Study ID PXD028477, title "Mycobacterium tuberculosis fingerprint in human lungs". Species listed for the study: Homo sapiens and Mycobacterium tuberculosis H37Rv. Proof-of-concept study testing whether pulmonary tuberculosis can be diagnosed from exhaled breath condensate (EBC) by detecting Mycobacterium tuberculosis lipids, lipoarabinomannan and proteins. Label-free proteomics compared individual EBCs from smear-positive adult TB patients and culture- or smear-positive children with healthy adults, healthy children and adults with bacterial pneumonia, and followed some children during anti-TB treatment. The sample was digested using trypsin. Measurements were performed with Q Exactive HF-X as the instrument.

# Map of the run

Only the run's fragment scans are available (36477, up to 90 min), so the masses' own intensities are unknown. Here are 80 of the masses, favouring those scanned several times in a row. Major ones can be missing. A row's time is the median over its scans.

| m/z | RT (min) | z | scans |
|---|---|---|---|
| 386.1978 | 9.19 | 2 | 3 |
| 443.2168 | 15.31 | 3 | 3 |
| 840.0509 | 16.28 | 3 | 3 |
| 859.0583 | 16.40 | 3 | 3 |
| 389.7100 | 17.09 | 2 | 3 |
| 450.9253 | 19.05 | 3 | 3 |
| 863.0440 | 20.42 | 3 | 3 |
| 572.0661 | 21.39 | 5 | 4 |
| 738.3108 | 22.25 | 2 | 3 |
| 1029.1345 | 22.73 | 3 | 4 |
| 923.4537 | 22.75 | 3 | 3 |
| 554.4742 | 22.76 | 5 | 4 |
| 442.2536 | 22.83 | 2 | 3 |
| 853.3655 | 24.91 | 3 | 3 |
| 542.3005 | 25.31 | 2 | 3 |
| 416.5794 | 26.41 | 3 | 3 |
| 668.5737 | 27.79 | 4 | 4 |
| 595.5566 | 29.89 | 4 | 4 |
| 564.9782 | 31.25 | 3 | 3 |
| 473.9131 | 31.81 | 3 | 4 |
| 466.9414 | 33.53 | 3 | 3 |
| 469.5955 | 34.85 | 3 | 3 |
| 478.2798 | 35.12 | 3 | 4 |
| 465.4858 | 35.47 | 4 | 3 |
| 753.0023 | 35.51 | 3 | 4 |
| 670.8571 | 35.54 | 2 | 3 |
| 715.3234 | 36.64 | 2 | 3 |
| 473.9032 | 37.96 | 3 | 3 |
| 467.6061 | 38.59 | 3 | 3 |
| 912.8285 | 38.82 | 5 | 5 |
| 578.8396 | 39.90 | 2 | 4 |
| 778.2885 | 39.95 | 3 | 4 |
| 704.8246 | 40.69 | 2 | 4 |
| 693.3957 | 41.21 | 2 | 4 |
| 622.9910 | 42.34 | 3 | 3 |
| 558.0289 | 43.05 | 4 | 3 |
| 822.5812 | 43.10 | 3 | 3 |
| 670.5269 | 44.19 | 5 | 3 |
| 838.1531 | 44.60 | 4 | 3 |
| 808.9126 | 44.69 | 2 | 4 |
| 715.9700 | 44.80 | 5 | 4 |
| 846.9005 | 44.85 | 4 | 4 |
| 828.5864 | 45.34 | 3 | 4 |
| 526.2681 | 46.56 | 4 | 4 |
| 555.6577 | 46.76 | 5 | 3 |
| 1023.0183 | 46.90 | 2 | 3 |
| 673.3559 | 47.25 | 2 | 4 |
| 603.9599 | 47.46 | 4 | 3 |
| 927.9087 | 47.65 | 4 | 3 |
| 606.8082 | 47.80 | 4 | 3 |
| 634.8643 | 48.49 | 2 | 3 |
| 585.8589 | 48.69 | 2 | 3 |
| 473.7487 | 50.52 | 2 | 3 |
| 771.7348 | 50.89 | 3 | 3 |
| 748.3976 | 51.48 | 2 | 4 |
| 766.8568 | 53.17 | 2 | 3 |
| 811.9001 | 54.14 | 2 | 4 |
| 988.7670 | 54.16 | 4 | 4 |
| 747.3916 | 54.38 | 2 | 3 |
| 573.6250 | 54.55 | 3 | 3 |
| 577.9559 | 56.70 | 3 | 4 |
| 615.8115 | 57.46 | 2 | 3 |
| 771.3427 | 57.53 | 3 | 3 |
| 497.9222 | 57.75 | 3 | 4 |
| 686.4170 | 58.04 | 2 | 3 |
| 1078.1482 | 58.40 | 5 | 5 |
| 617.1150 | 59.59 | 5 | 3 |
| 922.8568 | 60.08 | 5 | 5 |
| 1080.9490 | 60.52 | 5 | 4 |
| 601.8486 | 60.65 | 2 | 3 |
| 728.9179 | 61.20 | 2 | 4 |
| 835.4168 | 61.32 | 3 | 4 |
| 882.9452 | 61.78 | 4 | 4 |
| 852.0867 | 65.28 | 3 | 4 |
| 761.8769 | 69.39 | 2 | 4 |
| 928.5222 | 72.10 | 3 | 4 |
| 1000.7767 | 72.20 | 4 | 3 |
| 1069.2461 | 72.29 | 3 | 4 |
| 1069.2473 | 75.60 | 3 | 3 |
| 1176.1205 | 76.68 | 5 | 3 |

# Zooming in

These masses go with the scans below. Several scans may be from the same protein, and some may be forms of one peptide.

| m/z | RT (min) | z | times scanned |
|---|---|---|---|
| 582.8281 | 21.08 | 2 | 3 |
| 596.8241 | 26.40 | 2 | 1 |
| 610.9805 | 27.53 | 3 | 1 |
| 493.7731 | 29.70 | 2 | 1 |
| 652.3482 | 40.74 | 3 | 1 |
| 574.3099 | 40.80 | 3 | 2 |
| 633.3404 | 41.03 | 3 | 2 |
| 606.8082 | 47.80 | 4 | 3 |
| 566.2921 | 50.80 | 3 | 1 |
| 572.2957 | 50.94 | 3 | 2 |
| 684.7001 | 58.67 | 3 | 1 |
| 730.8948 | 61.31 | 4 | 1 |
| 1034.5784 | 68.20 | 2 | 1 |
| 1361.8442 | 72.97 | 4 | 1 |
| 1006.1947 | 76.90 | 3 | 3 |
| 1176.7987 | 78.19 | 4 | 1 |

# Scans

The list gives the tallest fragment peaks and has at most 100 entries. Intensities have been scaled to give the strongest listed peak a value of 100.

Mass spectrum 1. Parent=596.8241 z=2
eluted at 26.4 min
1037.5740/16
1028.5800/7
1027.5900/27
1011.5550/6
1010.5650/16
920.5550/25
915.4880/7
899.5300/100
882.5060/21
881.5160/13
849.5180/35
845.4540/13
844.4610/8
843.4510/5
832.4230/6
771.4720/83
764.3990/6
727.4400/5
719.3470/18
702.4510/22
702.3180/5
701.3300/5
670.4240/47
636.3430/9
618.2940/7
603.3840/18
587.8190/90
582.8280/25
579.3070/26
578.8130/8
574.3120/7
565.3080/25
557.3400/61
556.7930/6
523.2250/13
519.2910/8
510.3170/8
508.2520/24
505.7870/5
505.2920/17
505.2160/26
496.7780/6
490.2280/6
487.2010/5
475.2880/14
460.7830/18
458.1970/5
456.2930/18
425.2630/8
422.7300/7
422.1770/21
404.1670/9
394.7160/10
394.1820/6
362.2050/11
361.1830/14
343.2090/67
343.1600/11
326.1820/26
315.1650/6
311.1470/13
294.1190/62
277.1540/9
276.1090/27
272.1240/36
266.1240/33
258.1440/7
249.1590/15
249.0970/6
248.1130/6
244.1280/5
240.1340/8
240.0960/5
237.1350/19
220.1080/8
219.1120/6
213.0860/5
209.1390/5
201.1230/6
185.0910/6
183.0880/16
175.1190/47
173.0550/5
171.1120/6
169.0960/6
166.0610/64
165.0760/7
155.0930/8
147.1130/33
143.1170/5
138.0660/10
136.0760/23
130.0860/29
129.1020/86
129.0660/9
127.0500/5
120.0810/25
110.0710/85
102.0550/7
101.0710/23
Match: [+27.9949]-HQQTITIPAR
Match probability: 0.90
Peak labels: 101.0710 is immonium Q, 110.0710 is immonium H, 138.0660 is a(1)+, 166.0610 is b(1)+, 169.0960 is internal-PA, 175.1190 is y(1)+, 266.1240 is a(2)+, 276.1090 is b(2)-H2O+, 294.1190 is b(2)+, 326.1820 is y(3)-NH3+, 343.2090 is y(3)+, 394.1820 is a(3)+, 404.1670 is b(3)-H2O+, 422.1770 is b(3)+, 456.2930 is y(4)+, 505.2160 is b(4)-H2O+, 505.2920 is y(9)-H2O++, 505.7870 is y(9)-NH3++, 523.2250 is b(4)+, 557.3400 is y(5)+, 587.8190 is precursor-H2O++, 618.2940 is b(5)-H2O+, 670.4240 is y(6)+, 719.3470 is b(6)-H2O+, 771.4720 is y(7)+, 832.4230 is b(7)-H2O+, 881.5160 is y(8)-H2O+, 882.5060 is y(8)-NH3+, 899.5300 is y(8)+, 1010.5650 is y(9)-NH3+, 1027.5900 is y(9)+

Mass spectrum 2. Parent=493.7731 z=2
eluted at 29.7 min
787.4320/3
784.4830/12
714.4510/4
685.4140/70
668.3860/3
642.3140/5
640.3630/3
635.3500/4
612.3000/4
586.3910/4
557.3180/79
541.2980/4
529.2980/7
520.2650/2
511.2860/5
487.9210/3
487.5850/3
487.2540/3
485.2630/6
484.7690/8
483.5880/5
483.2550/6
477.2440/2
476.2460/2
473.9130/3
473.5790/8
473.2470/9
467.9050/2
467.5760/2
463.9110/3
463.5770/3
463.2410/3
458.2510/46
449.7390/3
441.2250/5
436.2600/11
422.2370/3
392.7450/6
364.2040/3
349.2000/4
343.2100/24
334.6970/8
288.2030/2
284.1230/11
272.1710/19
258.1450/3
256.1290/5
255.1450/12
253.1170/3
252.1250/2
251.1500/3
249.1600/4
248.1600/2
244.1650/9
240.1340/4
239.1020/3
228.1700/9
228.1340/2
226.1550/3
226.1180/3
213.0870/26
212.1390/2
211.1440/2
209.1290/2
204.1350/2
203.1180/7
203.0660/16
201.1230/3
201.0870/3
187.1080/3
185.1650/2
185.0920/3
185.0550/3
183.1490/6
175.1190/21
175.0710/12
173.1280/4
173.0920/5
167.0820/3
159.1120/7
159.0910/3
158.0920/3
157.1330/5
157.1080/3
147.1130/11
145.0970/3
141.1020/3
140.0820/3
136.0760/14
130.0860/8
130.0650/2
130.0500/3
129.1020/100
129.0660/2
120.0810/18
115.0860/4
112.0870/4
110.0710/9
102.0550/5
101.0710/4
Match: DSVKVWPR
Match probability: 0.99
Peak labels: 112.0870 is immonium R-NH3, 157.1080 is y(1)-H2O+, 158.0920 is y(1)-NH3+, 159.0910 is immonium W, 159.1120 is internal-SV-CO, 175.0710 is a(2)+, 175.1190 is y(1)+, 185.0550 is b(2)-H2O+, 187.1080 is internal-SV, 203.0660 is b(2)+, 228.1700 is internal-VK, 255.1450 is y(2)-NH3+, 272.1710 is y(2)+, 284.1230 is b(3)-H2O+, 334.6970 is y(5)-NH3++, 343.2100 is y(5)++, 392.7450 is y(6)++, 436.2600 is y(7)++, 441.2250 is y(3)-NH3+, 458.2510 is y(3)+, 484.7690 is precursor-H2O++, 485.2630 is precursor-NH3++, 511.2860 is b(5)-H2O+, 529.2980 is b(5)+, 557.3180 is y(4)+, 668.3860 is y(5)-NH3+, 685.4140 is y(5)+, 784.4830 is y(6)+

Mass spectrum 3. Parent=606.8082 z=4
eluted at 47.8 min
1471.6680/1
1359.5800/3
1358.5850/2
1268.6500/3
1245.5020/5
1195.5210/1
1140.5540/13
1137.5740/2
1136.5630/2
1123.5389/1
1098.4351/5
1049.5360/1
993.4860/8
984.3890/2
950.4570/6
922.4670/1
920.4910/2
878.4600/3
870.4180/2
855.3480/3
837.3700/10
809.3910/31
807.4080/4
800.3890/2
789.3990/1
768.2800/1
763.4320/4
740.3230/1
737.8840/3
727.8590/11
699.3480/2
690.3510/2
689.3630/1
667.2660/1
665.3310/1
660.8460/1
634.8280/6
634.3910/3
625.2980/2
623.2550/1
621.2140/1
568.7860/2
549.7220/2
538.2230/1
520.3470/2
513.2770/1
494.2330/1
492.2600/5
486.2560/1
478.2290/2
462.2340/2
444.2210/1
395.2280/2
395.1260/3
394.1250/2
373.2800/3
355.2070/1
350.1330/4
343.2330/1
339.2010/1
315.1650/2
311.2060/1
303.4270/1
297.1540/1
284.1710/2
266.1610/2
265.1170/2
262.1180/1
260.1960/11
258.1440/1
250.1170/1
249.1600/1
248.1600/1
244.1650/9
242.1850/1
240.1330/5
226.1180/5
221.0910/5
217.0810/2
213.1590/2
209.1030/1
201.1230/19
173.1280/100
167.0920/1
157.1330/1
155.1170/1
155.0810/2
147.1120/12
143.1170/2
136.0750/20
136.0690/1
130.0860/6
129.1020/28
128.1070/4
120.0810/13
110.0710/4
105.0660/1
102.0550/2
Match: AVEH[+57.0215]LDDLPGALSELSDLHAHK
Match probability: 0.20
Competing matches: [+57.0215]-AVEHLDDLPGALSELSDLHAHK (0.10); AVE[+57.0215]HLDDLPGALSELSDLHAHK (0.05)
Peak labels (best match): 102.0550 is immonium E, 110.0710 is immonium H, 129.1020 is y(1)-H2O+, 130.0860 is y(1)-NH3+, 143.1170 is a(2)+, 147.1120 is y(1)+, 266.1610 is y(2)-H2O+, 284.1710 is y(2)+, 355.2070 is y(3)+, 494.2330 is b(4)+, 568.7860 is y(10)++, 660.8460 is y(12)++, 689.3630 is y(13)++, 737.8840 is y(14)++, 789.3990 is y(7)-H2O+, 807.4080 is y(7)+, 837.3700 is b(7)+, 920.4910 is y(8)+, 950.4570 is b(8)+, 1049.5360 is y(9)+, 1136.5630 is y(10)+, 1137.5740 is y(10)+ iso1

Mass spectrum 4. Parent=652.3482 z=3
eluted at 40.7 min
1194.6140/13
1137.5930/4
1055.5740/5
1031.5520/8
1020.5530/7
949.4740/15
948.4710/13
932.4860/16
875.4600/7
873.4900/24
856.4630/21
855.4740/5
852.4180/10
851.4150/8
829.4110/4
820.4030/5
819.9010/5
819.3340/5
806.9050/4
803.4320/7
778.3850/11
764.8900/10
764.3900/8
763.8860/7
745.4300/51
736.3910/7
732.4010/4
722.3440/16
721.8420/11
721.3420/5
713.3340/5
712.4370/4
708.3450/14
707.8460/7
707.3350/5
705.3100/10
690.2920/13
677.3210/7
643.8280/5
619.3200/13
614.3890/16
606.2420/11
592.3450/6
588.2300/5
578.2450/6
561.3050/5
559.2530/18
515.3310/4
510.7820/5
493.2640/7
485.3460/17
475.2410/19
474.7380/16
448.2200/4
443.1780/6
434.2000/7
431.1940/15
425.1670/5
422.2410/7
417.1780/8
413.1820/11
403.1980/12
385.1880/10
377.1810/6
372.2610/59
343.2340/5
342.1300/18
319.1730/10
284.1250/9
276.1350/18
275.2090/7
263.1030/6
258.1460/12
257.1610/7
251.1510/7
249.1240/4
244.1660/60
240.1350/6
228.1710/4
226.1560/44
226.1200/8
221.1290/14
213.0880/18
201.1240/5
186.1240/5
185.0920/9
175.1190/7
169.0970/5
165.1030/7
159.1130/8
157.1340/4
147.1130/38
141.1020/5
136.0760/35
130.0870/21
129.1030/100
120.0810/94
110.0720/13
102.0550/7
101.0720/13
Match: VKDFATVYVEAIK[+57.0215]DSGR
Match probability: 0.75
Peak labels: 102.0550 is immonium E, 120.0810 is immonium F, 136.0760 is immonium Y, 175.1190 is y(1)+, 228.1710 is b(2)+, 319.1730 is y(3)+, 417.1780 is y(4)-NH3+, 434.2000 is y(4)+, 561.3050 is b(5)+, 619.3200 is y(5)+, 732.4010 is y(6)+, 803.4320 is y(7)+, 932.4860 is y(8)+, 1031.5520 is y(9)+, 1194.6140 is y(10)+

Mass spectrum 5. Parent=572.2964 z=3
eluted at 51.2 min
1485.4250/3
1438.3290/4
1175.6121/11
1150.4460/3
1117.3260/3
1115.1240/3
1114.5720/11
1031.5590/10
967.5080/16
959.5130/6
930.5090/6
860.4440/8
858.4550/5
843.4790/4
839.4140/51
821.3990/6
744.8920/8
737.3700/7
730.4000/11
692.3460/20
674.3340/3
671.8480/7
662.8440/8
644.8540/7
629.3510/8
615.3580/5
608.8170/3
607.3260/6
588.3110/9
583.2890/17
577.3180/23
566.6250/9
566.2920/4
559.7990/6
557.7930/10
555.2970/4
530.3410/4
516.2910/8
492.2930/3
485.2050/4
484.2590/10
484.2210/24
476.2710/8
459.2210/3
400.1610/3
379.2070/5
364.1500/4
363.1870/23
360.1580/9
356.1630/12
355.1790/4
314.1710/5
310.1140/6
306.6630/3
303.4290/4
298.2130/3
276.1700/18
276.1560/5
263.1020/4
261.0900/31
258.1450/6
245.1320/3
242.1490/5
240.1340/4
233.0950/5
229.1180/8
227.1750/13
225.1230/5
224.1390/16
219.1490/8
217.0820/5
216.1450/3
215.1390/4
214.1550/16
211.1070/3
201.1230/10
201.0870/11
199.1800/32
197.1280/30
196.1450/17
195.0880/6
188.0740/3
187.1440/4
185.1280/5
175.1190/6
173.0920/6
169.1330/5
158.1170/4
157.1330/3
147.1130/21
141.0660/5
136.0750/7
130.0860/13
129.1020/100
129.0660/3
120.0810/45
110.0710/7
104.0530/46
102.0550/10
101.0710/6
Match: QLMEVFKFDTISEK
Match probability: 0.99
Peak labels: 101.0710 is a(1)+, 102.0550 is immonium E, 104.0530 is immonium M, 120.0810 is immonium F, 129.1020 is y(1)-H2O+, 130.0860 is y(1)-NH3+, 147.1130 is y(1)+, 173.0920 is y(3)-H2O++, 187.1440 is internal-TI-CO, 197.1280 is internal-TI-H2O, 201.1230 is internal-IS, 211.1070 is internal-EV-H2O, 214.1550 is a(2)+, 215.1390 is internal-TI, 217.0820 is internal-DT, 224.1390 is b(2)-H2O+, 225.1230 is b(2)-NH3+, 229.1180 is internal-EV, 233.0950 is internal-ME-CO, 242.1490 is b(2)+, 245.1320 is internal-LM, 258.1450 is y(2)-H2O+, 261.0900 is internal-ME, 263.1020 is internal-FD, 276.1560 is y(2)+, 276.1700 is internal-FK, 355.1790 is b(3)-H2O+, 356.1630 is b(3)-NH3+, 360.1580 is internal-MEV, 363.1870 is y(3)+, 364.1500 is internal-FDT, 476.2710 is y(4)+, 484.2210 is b(4)-H2O+, 484.2590 is y(8)++, 485.2050 is b(4)-NH3+, 557.7930 is y(9)++, 566.2920 is precursor-H2O+++, 566.6250 is precursor-NH3+++, 577.3180 is y(5)+, 583.2890 is b(5)-H2O+, 607.3260 is y(10)++, 662.8440 is y(11)-H2O++, 671.8480 is y(11)++, 674.3340 is y(6)-H2O+, 692.3460 is y(6)+, 737.3700 is y(12)++, 821.3990 is y(7)-H2O+, 839.4140 is y(7)+, 858.4550 is b(7)-H2O+, 967.5080 is y(8)+, 1114.5720 is y(9)+

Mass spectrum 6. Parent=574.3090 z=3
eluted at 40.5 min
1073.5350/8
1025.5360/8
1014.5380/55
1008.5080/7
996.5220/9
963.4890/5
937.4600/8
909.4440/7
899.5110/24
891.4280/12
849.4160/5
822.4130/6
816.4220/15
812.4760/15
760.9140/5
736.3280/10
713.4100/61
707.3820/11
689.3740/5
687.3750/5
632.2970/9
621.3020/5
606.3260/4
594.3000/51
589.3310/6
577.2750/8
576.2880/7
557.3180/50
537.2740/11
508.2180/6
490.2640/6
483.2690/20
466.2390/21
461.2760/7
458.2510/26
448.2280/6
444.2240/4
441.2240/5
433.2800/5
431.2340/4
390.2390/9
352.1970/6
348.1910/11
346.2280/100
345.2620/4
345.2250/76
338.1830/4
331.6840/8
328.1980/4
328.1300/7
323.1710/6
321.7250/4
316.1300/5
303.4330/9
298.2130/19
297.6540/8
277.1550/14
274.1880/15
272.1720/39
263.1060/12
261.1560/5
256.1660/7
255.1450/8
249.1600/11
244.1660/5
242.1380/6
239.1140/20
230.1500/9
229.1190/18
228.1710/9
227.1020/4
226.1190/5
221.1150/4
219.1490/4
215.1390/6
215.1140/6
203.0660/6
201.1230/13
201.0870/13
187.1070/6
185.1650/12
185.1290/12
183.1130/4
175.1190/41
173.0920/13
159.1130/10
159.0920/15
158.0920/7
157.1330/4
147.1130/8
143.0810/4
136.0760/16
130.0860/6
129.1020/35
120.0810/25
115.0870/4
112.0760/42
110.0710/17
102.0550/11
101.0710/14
Against scan 2, this peptide measures about 734.37 Da heavier. Recurring here: scan 2's y(1)+, y(2)+, y(3)+ and y(4)+.
Match: HTLNQIDSVK[+27.9949]VWPR
Match probability: 0.90
Peak labels: 101.0710 is immonium Q, 110.0710 is immonium H, 158.0920 is y(1)-NH3+, 159.0920 is immonium W, 159.1130 is internal-SV-CO, 175.1190 is y(1)+, 187.1070 is internal-SV, 201.1230 is internal-ID-CO, 203.0660 is internal-DS, 215.1390 is internal-TL, 221.1150 is y(3)-NH3++, 228.1710 is internal-VK[+27.9949]-CO, 229.1190 is internal-ID, 239.1140 is b(2)+, 255.1450 is y(2)-NH3+, 256.1660 is internal-VK[+27.9949], 272.1720 is y(2)+, 297.6540 is b(5)++, 352.1970 is b(3)+, 441.2240 is y(3)-NH3+, 448.2280 is b(4)-H2O+, 458.2510 is y(3)+, 466.2390 is b(4)+, 557.3180 is y(4)+, 576.2880 is b(5)-H2O+, 577.2750 is b(5)-NH3+, 594.3000 is b(5)+, 689.3740 is b(6)-H2O+, 707.3820 is b(6)+, 713.4100 is y(5)+, 812.4760 is y(6)+, 822.4130 is b(7)+, 891.4280 is b(8)-H2O+, 899.5110 is y(7)+, 909.4440 is b(8)+, 996.5220 is y(8)-H2O+, 1008.5080 is b(9)+, 1014.5380 is y(8)+

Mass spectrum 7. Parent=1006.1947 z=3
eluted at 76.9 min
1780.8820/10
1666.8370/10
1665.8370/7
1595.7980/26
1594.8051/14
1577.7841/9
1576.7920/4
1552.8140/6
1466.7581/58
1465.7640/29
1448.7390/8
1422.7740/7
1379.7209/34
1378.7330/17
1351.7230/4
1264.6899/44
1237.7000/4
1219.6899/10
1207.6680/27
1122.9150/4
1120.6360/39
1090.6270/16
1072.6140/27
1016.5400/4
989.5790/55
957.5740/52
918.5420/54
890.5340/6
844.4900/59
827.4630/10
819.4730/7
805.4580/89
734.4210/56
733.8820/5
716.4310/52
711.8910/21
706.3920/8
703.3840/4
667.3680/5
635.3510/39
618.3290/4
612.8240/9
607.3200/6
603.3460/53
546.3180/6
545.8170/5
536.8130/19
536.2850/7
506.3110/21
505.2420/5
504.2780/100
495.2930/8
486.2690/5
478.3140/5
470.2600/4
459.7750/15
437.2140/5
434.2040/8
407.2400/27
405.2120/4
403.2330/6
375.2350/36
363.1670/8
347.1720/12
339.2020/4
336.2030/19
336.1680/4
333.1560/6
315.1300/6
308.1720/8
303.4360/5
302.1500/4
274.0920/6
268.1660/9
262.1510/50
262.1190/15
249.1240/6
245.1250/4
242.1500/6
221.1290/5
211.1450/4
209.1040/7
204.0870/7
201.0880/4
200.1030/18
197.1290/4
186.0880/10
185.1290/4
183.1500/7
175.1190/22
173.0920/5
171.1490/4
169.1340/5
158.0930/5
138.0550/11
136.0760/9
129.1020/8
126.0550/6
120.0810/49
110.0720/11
Match: VVHAVEVALATFNAESNGSYLQLVEISR
Match probability: 0.99
Peak labels: 110.0720 is immonium H, 120.0810 is immonium F, 136.0760 is immonium Y, 158.0930 is y(1)-NH3+, 171.1490 is a(2)+, 173.0920 is internal-AT, 175.1190 is y(1)+, 185.1290 is internal-AL, 186.0880 is internal-NA, 201.0880 is internal-AE, 209.1040 is internal-HA, 221.1290 is internal-TF-CO, 242.1500 is internal-LQ, 245.1250 is y(2)-NH3+, 249.1240 is internal-TF, 262.1190 is internal-FN, 262.1510 is y(2)+, 308.1720 is internal-VHA, 315.1300 is internal-NAE, 333.1560 is internal-FNA, 336.2030 is b(3)+, 363.1670 is internal-TFN, 375.2350 is y(3)+, 403.2330 is b(8)++, 405.2120 is internal-YLQ, 407.2400 is b(4)+, 434.2040 is internal-ATFN, 437.2140 is internal-HAVE, 459.7750 is b(9)++, 470.2600 is internal-QLVE, 478.3140 is a(5)+, 486.2690 is y(4)-H2O+, 495.2930 is b(10)++, 504.2780 is y(4)+, 506.3110 is b(5)+, 536.8130 is b(11)-H2O++, 545.8170 is b(11)++, 546.3180 is b(11)++ iso1, 603.3460 is y(5)+, 635.3510 is b(6)+, 667.3680 is b(13)-H2O++, 703.3840 is b(14)-NH3++, 711.8910 is b(14)++, 716.4310 is y(6)+, 734.4210 is b(7)+, 805.4580 is b(8)+, 827.4630 is y(7)-NH3+, 844.4900 is y(7)+, 918.5420 is b(9)+, 957.5740 is y(8)+, 989.5790 is b(10)+, 1072.6140 is b(11)-H2O+, 1090.6270 is b(11)+, 1120.6360 is y(9)+, 1207.6680 is y(10)+, 1219.6899 is b(12)-H2O+, 1237.7000 is b(12)+, 1264.6899 is y(11)+, 1378.7330 is y(12)+, 1422.7740 is b(14)+, 1448.7390 is y(13)-NH3+, 1465.7640 is y(13)+, 1576.7920 is y(14)-H2O+, 1577.7841 is y(14)-NH3+, 1594.8051 is y(14)+, 1595.7980 is y(14)+ iso1, 1665.8370 is y(15)+, 1666.8370 is y(15)+ iso1

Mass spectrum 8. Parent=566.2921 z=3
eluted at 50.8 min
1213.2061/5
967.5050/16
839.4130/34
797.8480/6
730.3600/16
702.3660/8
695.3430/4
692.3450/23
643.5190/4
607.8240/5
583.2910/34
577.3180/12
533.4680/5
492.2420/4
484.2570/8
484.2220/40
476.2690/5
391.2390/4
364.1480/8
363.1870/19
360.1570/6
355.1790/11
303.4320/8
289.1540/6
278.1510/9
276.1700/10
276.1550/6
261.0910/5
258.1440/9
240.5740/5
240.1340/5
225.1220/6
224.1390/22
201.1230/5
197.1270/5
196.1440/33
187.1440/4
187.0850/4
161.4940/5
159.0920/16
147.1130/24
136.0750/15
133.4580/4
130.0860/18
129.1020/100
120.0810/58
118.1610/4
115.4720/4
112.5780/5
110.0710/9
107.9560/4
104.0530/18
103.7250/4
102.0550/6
Relative to scan 5, the neutral mass is about 18.01 Da lighter. Recurring here: that scan's y(2)+, y(3)+, y(4)+, y(5)+, y(6)+, y(7)+, y(8)+ and y(8)++.
Match: QLME[-18.0106]VFKFDTISEK
Match probability: 0.80
Peak labels: 102.0550 is immonium E, 104.0530 is immonium M, 120.0810 is immonium F, 129.1020 is y(1)-H2O+, 130.0860 is y(1)-NH3+, 147.1130 is y(1)+, 201.1230 is internal-IS, 224.1390 is b(2)-H2O+, 225.1220 is b(2)-NH3+, 258.1440 is y(2)-H2O+, 276.1550 is y(2)+, 276.1700 is internal-FK, 355.1790 is b(3)-H2O+, 363.1870 is y(3)+, 364.1480 is internal-FDT, 476.2690 is y(4)+, 484.2220 is b(4)+, 484.2570 is y(8)++, 492.2420 is internal-KFDT, 577.3180 is y(5)+, 583.2910 is b(5)+, 692.3450 is y(6)+, 702.3660 is a(6)+, 730.3600 is b(6)+, 839.4130 is y(7)+, 967.5050 is y(8)+

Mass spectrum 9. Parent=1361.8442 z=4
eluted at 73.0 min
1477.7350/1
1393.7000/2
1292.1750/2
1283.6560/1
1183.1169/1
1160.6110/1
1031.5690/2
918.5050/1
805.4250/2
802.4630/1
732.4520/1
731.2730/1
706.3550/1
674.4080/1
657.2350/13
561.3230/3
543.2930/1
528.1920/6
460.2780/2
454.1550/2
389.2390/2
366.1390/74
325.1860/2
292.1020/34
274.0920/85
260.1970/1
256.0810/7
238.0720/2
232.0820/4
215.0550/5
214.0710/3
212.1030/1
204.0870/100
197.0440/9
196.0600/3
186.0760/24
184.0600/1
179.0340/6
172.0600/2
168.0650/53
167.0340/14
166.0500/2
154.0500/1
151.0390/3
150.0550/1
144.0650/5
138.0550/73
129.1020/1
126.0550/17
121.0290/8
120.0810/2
Match: FAPNIYVLDYLN[+2861.0001]ETQQLTAELK
Match probability: 0.90
Peak labels: 120.0810 is immonium F, 129.1020 is y(1)-H2O+, 138.0550 is HexNAc fragment, 144.0650 is HexNAc fragment, 168.0650 is HexNAc-2H2O, 186.0760 is HexNAc-H2O, 204.0870 is HexNAc, 212.1030 is internal-PN, 260.1970 is y(2)+, 274.0920 is NeuAc-H2O, 292.1020 is NeuAc, 325.1860 is internal-PNI, 366.1390 is HexHexNAc, 389.2390 is y(3)+, 460.2780 is y(4)+, 528.1920 is Hex2HexNAc, 543.2930 is b(5)+, 561.3230 is y(5)+, 657.2350 is HexHexNAcNeuAc, 674.4080 is y(6)+, 706.3550 is b(6)+, 802.4630 is y(7)+, 805.4250 is b(7)+, 918.5050 is b(8)+, 1031.5690 is y(9)+, 1160.6110 is y(10)+, 1183.1169 is y(20)++, 1292.1750 is Y0++, 1393.7000 is Y1++

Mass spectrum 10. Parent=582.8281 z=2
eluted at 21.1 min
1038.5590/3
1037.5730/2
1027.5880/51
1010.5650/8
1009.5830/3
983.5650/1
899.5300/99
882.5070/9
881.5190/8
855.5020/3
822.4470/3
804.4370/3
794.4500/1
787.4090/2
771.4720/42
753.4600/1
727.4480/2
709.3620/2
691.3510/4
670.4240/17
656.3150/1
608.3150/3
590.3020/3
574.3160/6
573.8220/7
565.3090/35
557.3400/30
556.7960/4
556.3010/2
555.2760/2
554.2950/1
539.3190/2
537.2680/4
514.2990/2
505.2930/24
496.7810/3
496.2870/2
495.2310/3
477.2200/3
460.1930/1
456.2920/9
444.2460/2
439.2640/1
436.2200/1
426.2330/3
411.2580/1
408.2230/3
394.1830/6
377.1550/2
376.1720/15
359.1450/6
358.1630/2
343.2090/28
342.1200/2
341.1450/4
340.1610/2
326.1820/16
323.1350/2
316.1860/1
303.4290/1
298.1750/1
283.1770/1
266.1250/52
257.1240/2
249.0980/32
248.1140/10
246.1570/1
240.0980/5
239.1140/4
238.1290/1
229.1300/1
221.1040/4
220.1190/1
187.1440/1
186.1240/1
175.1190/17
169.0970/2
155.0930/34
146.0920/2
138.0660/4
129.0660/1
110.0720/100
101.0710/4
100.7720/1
Compared with scan 1, the neutral mass is about 27.99 Da lighter. The peaks in common include that scan's y(1)+, y(3)+, y(4)+, y(5)+, y(6)+, y(7)+, y(8)+ and y(9)+. Moved by the same mass: that scan's b(2)+ to 266.1250, b(3)+ to 394.1830, b(4)+ to 495.2310.
Match: HQQTITIPAR
Match probability: 0.99
Peak labels: 101.0710 is immonium Q, 110.0720 is immonium H, 169.0970 is internal-PA, 175.1190 is y(1)+, 229.1300 is y(2)-NH3+, 238.1290 is a(2)+, 246.1570 is y(2)+, 248.1140 is b(2)-H2O+, 249.0980 is b(2)-NH3+, 257.1240 is internal-QQ, 266.1250 is b(2)+, 298.1750 is internal-TIT-H2O, 316.1860 is internal-TIT, 326.1820 is y(3)-NH3+, 343.2090 is y(3)+, 376.1720 is b(3)-H2O+, 377.1550 is b(3)-NH3+, 394.1830 is b(3)+, 439.2640 is y(4)-NH3+, 444.2460 is internal-QTIT, 456.2920 is y(4)+, 477.2200 is b(4)-H2O+, 495.2310 is b(4)+, 505.2930 is y(9)-H2O++, 514.2990 is y(9)++, 557.3400 is y(5)+, 573.8220 is precursor-H2O++, 574.3160 is precursor-NH3++, 590.3020 is b(5)-H2O+, 608.3150 is b(5)+, 670.4240 is y(6)+, 691.3510 is b(6)-H2O+, 709.3620 is b(6)+, 753.4600 is y(7)-H2O+, 771.4720 is y(7)+, 794.4500 is a(7)+, 804.4370 is b(7)-H2O+, 822.4470 is b(7)+, 881.5190 is y(8)-H2O+, 882.5070 is y(8)-NH3+, 899.5300 is y(8)+, 1009.5830 is y(9)-H2O+, 1010.5650 is y(9)-NH3+, 1027.5880 is y(9)+

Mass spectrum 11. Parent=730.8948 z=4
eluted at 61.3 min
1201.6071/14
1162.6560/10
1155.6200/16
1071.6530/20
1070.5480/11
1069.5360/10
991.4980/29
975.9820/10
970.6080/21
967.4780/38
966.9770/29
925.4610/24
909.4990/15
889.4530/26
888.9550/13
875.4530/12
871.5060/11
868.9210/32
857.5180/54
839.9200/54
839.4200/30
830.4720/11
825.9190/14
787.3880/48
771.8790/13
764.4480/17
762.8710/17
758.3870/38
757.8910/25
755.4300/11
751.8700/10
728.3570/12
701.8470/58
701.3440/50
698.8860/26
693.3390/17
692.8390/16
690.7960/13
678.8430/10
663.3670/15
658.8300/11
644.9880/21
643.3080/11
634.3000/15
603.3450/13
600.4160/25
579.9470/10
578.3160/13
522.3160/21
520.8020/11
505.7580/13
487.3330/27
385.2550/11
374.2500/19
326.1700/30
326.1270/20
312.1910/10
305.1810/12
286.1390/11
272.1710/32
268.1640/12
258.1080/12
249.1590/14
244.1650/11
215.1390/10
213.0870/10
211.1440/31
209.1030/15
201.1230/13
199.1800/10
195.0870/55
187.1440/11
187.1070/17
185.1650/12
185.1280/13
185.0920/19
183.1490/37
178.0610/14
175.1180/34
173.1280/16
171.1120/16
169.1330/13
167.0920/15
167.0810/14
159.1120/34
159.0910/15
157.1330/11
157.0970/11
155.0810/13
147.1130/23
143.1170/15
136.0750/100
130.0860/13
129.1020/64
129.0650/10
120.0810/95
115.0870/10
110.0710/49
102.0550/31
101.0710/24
Match: GHMLENHVERLWAYLTIQELLAKR
Match probability: 0.99
Peak labels: 101.0710 is immonium Q, 102.0550 is immonium E, 110.0710 is immonium H, 136.0750 is immonium Y, 159.0910 is immonium W, 167.0920 is a(2)+, 175.1180 is y(1)+, 195.0870 is b(2)+, 326.1270 is b(3)+, 374.2500 is y(3)+, 487.3330 is y(4)+, 600.4160 is y(5)+, 658.8300 is b(11)++, 751.8700 is b(12)++, 787.3880 is b(13)++, 857.5180 is y(7)+, 868.9210 is b(14)++, 909.4990 is y(22)+++, 925.4610 is b(15)++, 966.9770 is b(16)-H2O++, 967.4780 is b(16)-NH3++, 970.6080 is y(8)+, 975.9820 is b(16)++, 1071.6530 is y(9)+

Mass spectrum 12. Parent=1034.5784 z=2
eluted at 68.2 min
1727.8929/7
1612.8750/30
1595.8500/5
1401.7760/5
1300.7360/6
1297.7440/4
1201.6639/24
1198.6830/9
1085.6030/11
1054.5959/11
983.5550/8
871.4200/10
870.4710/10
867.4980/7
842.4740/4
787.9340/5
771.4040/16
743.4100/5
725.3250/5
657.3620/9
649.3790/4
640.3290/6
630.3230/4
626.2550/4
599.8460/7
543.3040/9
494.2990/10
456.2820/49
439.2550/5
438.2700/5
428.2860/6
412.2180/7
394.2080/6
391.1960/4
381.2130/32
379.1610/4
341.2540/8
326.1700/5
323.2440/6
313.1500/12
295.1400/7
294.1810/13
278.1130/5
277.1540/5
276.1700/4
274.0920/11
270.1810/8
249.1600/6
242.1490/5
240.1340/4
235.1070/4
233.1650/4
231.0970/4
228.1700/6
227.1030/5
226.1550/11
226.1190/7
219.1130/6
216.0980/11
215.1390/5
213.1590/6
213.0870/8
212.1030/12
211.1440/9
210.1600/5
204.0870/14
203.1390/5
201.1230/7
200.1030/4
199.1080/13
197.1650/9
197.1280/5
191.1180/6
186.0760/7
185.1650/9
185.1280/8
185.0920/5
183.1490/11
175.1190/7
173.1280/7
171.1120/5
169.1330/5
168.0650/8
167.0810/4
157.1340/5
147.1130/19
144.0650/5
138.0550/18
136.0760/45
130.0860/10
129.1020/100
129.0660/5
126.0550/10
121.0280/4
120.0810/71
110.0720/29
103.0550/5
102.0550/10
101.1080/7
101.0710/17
Match: KVLDPNTVFALVNYISFK
Match probability: 0.99
Peak labels: 101.1080 is a(1)+, 120.0810 is immonium F, 129.1020 is y(1)-H2O+, 130.0860 is y(1)-NH3+, 136.0760 is immonium Y, 147.1130 is y(1)+, 157.1340 is internal-AL-CO, 173.1280 is internal-TV-CO, 185.0920 is internal-DP-CO, 185.1280 is internal-AL, 185.1650 is internal-VL-CO, 191.1180 is internal-FA-CO, 201.1230 is internal-TV, 210.1600 is b(2)-H2O+, 211.1440 is b(2)-NH3+, 212.1030 is internal-PN, 213.0870 is internal-DP, 213.1590 is internal-VL, 216.0980 is internal-NT, 219.1130 is internal-FA, 228.1700 is b(2)+, 235.1070 is internal-SF, 276.1700 is y(2)-H2O+, 277.1540 is y(2)-NH3+, 278.1130 is internal-NY, 294.1810 is y(2)+, 295.1400 is internal-PNT-H2O, 313.1500 is internal-PNT, 323.2440 is b(3)-H2O+, 326.1700 is internal-LDP, 341.2540 is b(3)+, 381.2130 is y(3)+, 391.1960 is internal-NYI, 412.2180 is internal-PNTV, 428.2860 is a(4)+, 438.2700 is b(4)-H2O+, 439.2550 is b(4)-NH3+, 456.2820 is b(4)+, 494.2990 is y(4)+, 543.3040 is b(10)++, 599.8460 is b(11)++, 630.3230 is internal-PNTVFA, 640.3290 is y(5)-NH3+, 649.3790 is b(12)++, 657.3620 is y(5)+, 771.4040 is y(6)+, 787.9340 is b(14)++, 867.4980 is b(8)+, 870.4710 is y(7)+, 983.5550 is y(8)+, 1054.5959 is y(9)+, 1085.6030 is b(10)+, 1198.6830 is b(11)+, 1201.6639 is y(10)+, 1297.7440 is b(12)+, 1300.7360 is y(11)+, 1401.7760 is y(12)+, 1595.8500 is y(14)-NH3+, 1612.8750 is y(14)+, 1727.8929 is y(15)+

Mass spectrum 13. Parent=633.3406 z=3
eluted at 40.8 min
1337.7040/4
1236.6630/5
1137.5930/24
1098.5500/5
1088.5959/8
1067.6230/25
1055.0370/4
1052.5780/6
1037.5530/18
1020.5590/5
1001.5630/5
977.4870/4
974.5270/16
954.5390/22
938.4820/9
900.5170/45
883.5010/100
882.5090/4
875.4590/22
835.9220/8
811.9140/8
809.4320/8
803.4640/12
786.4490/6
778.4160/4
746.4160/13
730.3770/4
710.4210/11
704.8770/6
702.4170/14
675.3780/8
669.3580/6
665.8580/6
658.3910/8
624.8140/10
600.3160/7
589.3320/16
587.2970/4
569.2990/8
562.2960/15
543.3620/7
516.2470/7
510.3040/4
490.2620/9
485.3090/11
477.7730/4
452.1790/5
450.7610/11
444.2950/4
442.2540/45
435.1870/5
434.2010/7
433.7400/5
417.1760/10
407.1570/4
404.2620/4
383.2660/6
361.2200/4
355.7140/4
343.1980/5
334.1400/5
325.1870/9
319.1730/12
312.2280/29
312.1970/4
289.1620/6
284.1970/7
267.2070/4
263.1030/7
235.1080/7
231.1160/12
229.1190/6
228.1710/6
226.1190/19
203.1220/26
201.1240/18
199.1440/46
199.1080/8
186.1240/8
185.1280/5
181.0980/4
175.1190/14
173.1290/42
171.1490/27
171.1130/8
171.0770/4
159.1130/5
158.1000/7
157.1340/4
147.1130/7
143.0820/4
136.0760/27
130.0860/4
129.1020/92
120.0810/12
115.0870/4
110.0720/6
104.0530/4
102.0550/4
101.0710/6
Match: VKDFATVYVEAIKDSGR
Match probability: 0.99
Peak labels: 102.0550 is immonium E, 120.0810 is immonium F, 136.0760 is immonium Y, 175.1190 is y(1)+, 228.1710 is b(2)+, 319.1730 is y(3)+, 325.1870 is b(3)-H2O+, 334.1400 is internal-DFA, 343.1980 is b(3)+, 417.1760 is y(4)-NH3+, 434.2010 is y(4)+, 435.1870 is internal-DFAT, 490.2620 is b(4)+, 562.2960 is y(5)+, 569.2990 is y(10)++, 600.3160 is y(16)+++, 669.3580 is y(12)++, 675.3780 is y(6)+, 704.8770 is y(13)++, 746.4160 is y(7)+, 778.4160 is y(14)++, 835.9220 is y(15)++, 875.4590 is y(8)+, 974.5270 is y(9)+, 1137.5930 is y(10)+, 1236.6630 is y(11)+, 1337.7040 is y(12)+
Likely co-fragmented peptide: VVLAPQDVVVAR (2+, m/z 633.38): 199.1440 is b(2)+, 312.2280 is b(3)+, 383.2660 is b(4)+, 444.2950 is y(4)+, 543.3620 is y(5)+, 658.3910 is y(6)+, 786.4490 is y(7)+, 883.5010 is y(8)+, 954.5390 is y(9)+, 1067.6230 is y(10)+

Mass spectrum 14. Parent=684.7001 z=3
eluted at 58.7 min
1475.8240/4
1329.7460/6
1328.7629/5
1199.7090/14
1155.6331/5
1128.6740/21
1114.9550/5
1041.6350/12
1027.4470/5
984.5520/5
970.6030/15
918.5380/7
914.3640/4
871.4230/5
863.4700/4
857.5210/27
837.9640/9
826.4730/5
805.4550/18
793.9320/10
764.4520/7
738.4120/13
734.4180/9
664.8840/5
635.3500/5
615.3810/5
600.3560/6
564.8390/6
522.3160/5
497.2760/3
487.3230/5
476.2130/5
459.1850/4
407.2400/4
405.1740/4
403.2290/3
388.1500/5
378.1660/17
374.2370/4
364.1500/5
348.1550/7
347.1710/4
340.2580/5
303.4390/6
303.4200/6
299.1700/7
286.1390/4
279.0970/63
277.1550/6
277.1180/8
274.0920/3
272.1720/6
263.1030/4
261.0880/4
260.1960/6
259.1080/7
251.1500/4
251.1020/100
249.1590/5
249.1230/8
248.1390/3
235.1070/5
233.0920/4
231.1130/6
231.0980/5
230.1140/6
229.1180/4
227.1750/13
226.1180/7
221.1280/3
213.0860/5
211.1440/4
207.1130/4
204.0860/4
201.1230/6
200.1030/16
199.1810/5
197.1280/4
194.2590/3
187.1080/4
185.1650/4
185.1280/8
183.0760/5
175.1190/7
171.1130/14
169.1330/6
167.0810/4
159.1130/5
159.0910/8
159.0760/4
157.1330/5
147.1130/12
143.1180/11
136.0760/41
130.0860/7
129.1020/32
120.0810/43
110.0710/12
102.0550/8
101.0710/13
Match: DYVAQFEASALGK[+57.0215]QLNLK
Match probability: 0.75
Peak labels: 101.0710 is immonium Q, 102.0550 is immonium E, 120.0810 is immonium F, 129.1020 is y(1)-H2O+, 130.0860 is y(1)-NH3+, 136.0760 is immonium Y, 143.1180 is internal-VA-CO, 147.1130 is y(1)+, 157.1330 is internal-AL-CO, 159.0760 is internal-AS, 171.1130 is internal-VA, 185.1280 is internal-AL, 200.1030 is internal-AQ, 230.1140 is internal-ASA, 249.1230 is internal-FE-CO, 251.1020 is a(2)+, 259.1080 is internal-FE-H2O, 260.1960 is y(2)+, 261.0880 is b(2)-H2O+, 277.1180 is internal-FE, 279.0970 is b(2)+, 299.1700 is internal-VAQ, 347.1710 is internal-AQF, 348.1550 is internal-FEA, 374.2370 is y(3)+, 378.1660 is b(3)+, 405.1740 is internal-QFE, 476.2130 is internal-AQFE, 487.3230 is y(4)+, 564.8390 is y(10)++, 600.3560 is y(11)++, 615.3810 is y(5)+, 664.8840 is y(12)++, 738.4120 is y(13)++, 793.9320 is y(14)-NH3++, 837.9640 is y(15)++, 857.5210 is y(7)+, 970.6030 is y(8)+, 1041.6350 is y(9)+, 1128.6740 is y(10)+, 1199.7090 is y(11)+, 1328.7629 is y(12)+, 1475.8240 is y(13)+

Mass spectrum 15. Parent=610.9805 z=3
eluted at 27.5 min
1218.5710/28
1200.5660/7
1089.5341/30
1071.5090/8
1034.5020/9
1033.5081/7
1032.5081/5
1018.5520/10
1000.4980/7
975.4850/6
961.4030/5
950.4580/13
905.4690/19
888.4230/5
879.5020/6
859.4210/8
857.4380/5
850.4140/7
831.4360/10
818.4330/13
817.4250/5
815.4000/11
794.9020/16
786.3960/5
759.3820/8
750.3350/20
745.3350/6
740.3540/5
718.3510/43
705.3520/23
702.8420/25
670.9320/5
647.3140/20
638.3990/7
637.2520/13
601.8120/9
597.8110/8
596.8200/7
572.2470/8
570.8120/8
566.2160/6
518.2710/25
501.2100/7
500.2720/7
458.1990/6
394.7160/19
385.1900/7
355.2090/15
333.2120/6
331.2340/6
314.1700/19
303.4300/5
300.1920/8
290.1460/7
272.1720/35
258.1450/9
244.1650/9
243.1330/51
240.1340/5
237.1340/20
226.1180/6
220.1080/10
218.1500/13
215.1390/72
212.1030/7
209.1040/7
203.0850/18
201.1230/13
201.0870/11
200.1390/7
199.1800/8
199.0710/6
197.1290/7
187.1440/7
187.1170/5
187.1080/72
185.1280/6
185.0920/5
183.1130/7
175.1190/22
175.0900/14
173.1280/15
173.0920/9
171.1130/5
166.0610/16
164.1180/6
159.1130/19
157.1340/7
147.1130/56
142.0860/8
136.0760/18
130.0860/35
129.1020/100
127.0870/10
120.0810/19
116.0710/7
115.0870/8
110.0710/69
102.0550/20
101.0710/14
Match: LEALK[+58.0055]EGGGSLAEYHAK
Match probability: 0.75
Peak labels: 102.0550 is immonium E, 110.0710 is immonium H, 129.1020 is y(1)-H2O+, 130.0860 is y(1)-NH3+, 136.0760 is immonium Y, 147.1130 is y(1)+, 157.1340 is internal-AL-CO, 173.0920 is internal-EA-CO, 185.1280 is internal-AL, 200.1390 is y(2)-H2O+, 201.0870 is internal-EA, 201.1230 is y(2)-NH3+, 209.1040 is internal-HA, 215.1390 is a(2)+, 218.1500 is y(2)+, 240.1340 is internal-GSL-H2O, 243.1330 is b(2)+, 258.1450 is internal-GSL, 300.1920 is internal-LK[+58.0055], 314.1700 is b(3)+, 355.2090 is y(3)+, 500.2720 is internal-EALK[+58.0055], 501.2100 is internal-AEYH, 518.2710 is y(4)+, 647.3140 is y(5)+, 702.8420 is y(13)++, 718.3510 is y(6)+, 759.3820 is y(14)++, 786.3960 is y(15)-NH3++, 794.9020 is y(15)++, 831.4360 is y(7)+, 850.4140 is y(16)-H2O++, 859.4210 is y(16)++, 975.4850 is y(9)+, 1000.4980 is b(10)+, 1032.5081 is y(10)+, 1071.5090 is y(11)-H2O+, 1089.5341 is y(11)+, 1200.5660 is y(12)-H2O+, 1218.5710 is y(12)+

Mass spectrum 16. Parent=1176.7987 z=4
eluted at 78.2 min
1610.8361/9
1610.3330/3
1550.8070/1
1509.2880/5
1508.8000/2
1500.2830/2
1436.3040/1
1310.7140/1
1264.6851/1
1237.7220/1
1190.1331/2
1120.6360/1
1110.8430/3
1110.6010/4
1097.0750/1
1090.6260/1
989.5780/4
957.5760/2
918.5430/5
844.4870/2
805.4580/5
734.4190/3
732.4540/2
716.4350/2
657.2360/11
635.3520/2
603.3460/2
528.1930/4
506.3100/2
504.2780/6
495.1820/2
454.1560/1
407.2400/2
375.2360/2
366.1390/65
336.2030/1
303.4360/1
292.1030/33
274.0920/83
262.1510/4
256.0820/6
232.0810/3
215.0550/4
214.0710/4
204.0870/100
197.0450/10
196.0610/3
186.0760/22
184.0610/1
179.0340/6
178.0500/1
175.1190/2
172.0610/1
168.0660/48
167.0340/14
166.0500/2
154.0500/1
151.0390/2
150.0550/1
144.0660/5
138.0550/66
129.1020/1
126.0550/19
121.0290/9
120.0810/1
Match: VVHAVEVALATFNAESNGSYLQLVEISR plus an N-glycan near 1687 Da; its composition is open, taking the precursor as the M+1 isotope peak
Match probability: 0.90
Peak labels: 120.0810 is immonium F, 138.0550 is HexNAc fragment, 144.0660 is HexNAc fragment, 168.0660 is HexNAc-2H2O, 175.1190 is y(1)+, 186.0760 is HexNAc-H2O, 204.0870 is HexNAc, 262.1510 is y(2)+, 336.2030 is b(3)+, 366.1390 is HexHexNAc, 375.2360 is y(3)+, 407.2400 is b(4)+, 504.2780 is y(4)+, 506.3100 is b(5)+, 528.1930 is Hex2HexNAc, 603.3460 is y(5)+, 635.3520 is b(6)+, 716.4350 is y(6)+, 734.4190 is b(7)+, 805.4580 is b(8)+, 844.4870 is y(7)+, 918.5430 is b(9)+, 957.5760 is y(8)+, 989.5780 is b(10)+, 1090.6260 is b(11)+, 1120.6360 is y(9)+, 1264.6851 is y(11)+, 1508.8000 is Y0++, 1610.3330 is Y1++, 1610.8361 is Y1++ iso1

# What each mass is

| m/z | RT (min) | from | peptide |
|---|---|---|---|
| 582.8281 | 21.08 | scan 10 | HQQTITIPAR |
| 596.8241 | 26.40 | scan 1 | [+27.9949]-HQQTITIPAR |
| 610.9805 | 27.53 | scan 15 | LEALK[+58.0055]EGGGSLAEYHAK (uncertain) |
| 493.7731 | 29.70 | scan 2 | DSVKVWPR |
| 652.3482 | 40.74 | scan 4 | VKDFATVYVEAIK[+57.0215]DSGR (uncertain) |
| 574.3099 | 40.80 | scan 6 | HTLNQIDSVK[+27.9949]VWPR |
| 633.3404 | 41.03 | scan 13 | VKDFATVYVEAIKDSGR |
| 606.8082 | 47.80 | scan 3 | AVEH[+57.0215]LDDLPGALSELSDLHAHK (only a guess) |
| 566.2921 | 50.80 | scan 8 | QLME[-18.0106]VFKFDTISEK (uncertain) |
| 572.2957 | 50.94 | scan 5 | QLMEVFKFDTISEK |
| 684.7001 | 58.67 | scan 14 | DYVAQFEASALGK[+57.0215]QLNLK (uncertain) |
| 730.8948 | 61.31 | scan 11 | GHMLENHVERLWAYLTIQELLAKR |
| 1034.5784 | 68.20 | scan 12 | KVLDPNTVFALVNYISFK |
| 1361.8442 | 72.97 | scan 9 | FAPNIYVLDYLN[+2861.0001]ETQQLTAELK |
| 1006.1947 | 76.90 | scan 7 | VVHAVEVALATFNAESNGSYLQLVEISR |
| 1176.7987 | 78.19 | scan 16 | VVHAVEVALATFNAESNGSYLQLVEISR with an N-glycan of about 1687 Da, composition not settled, taking the precursor as the M+1 isotope peak |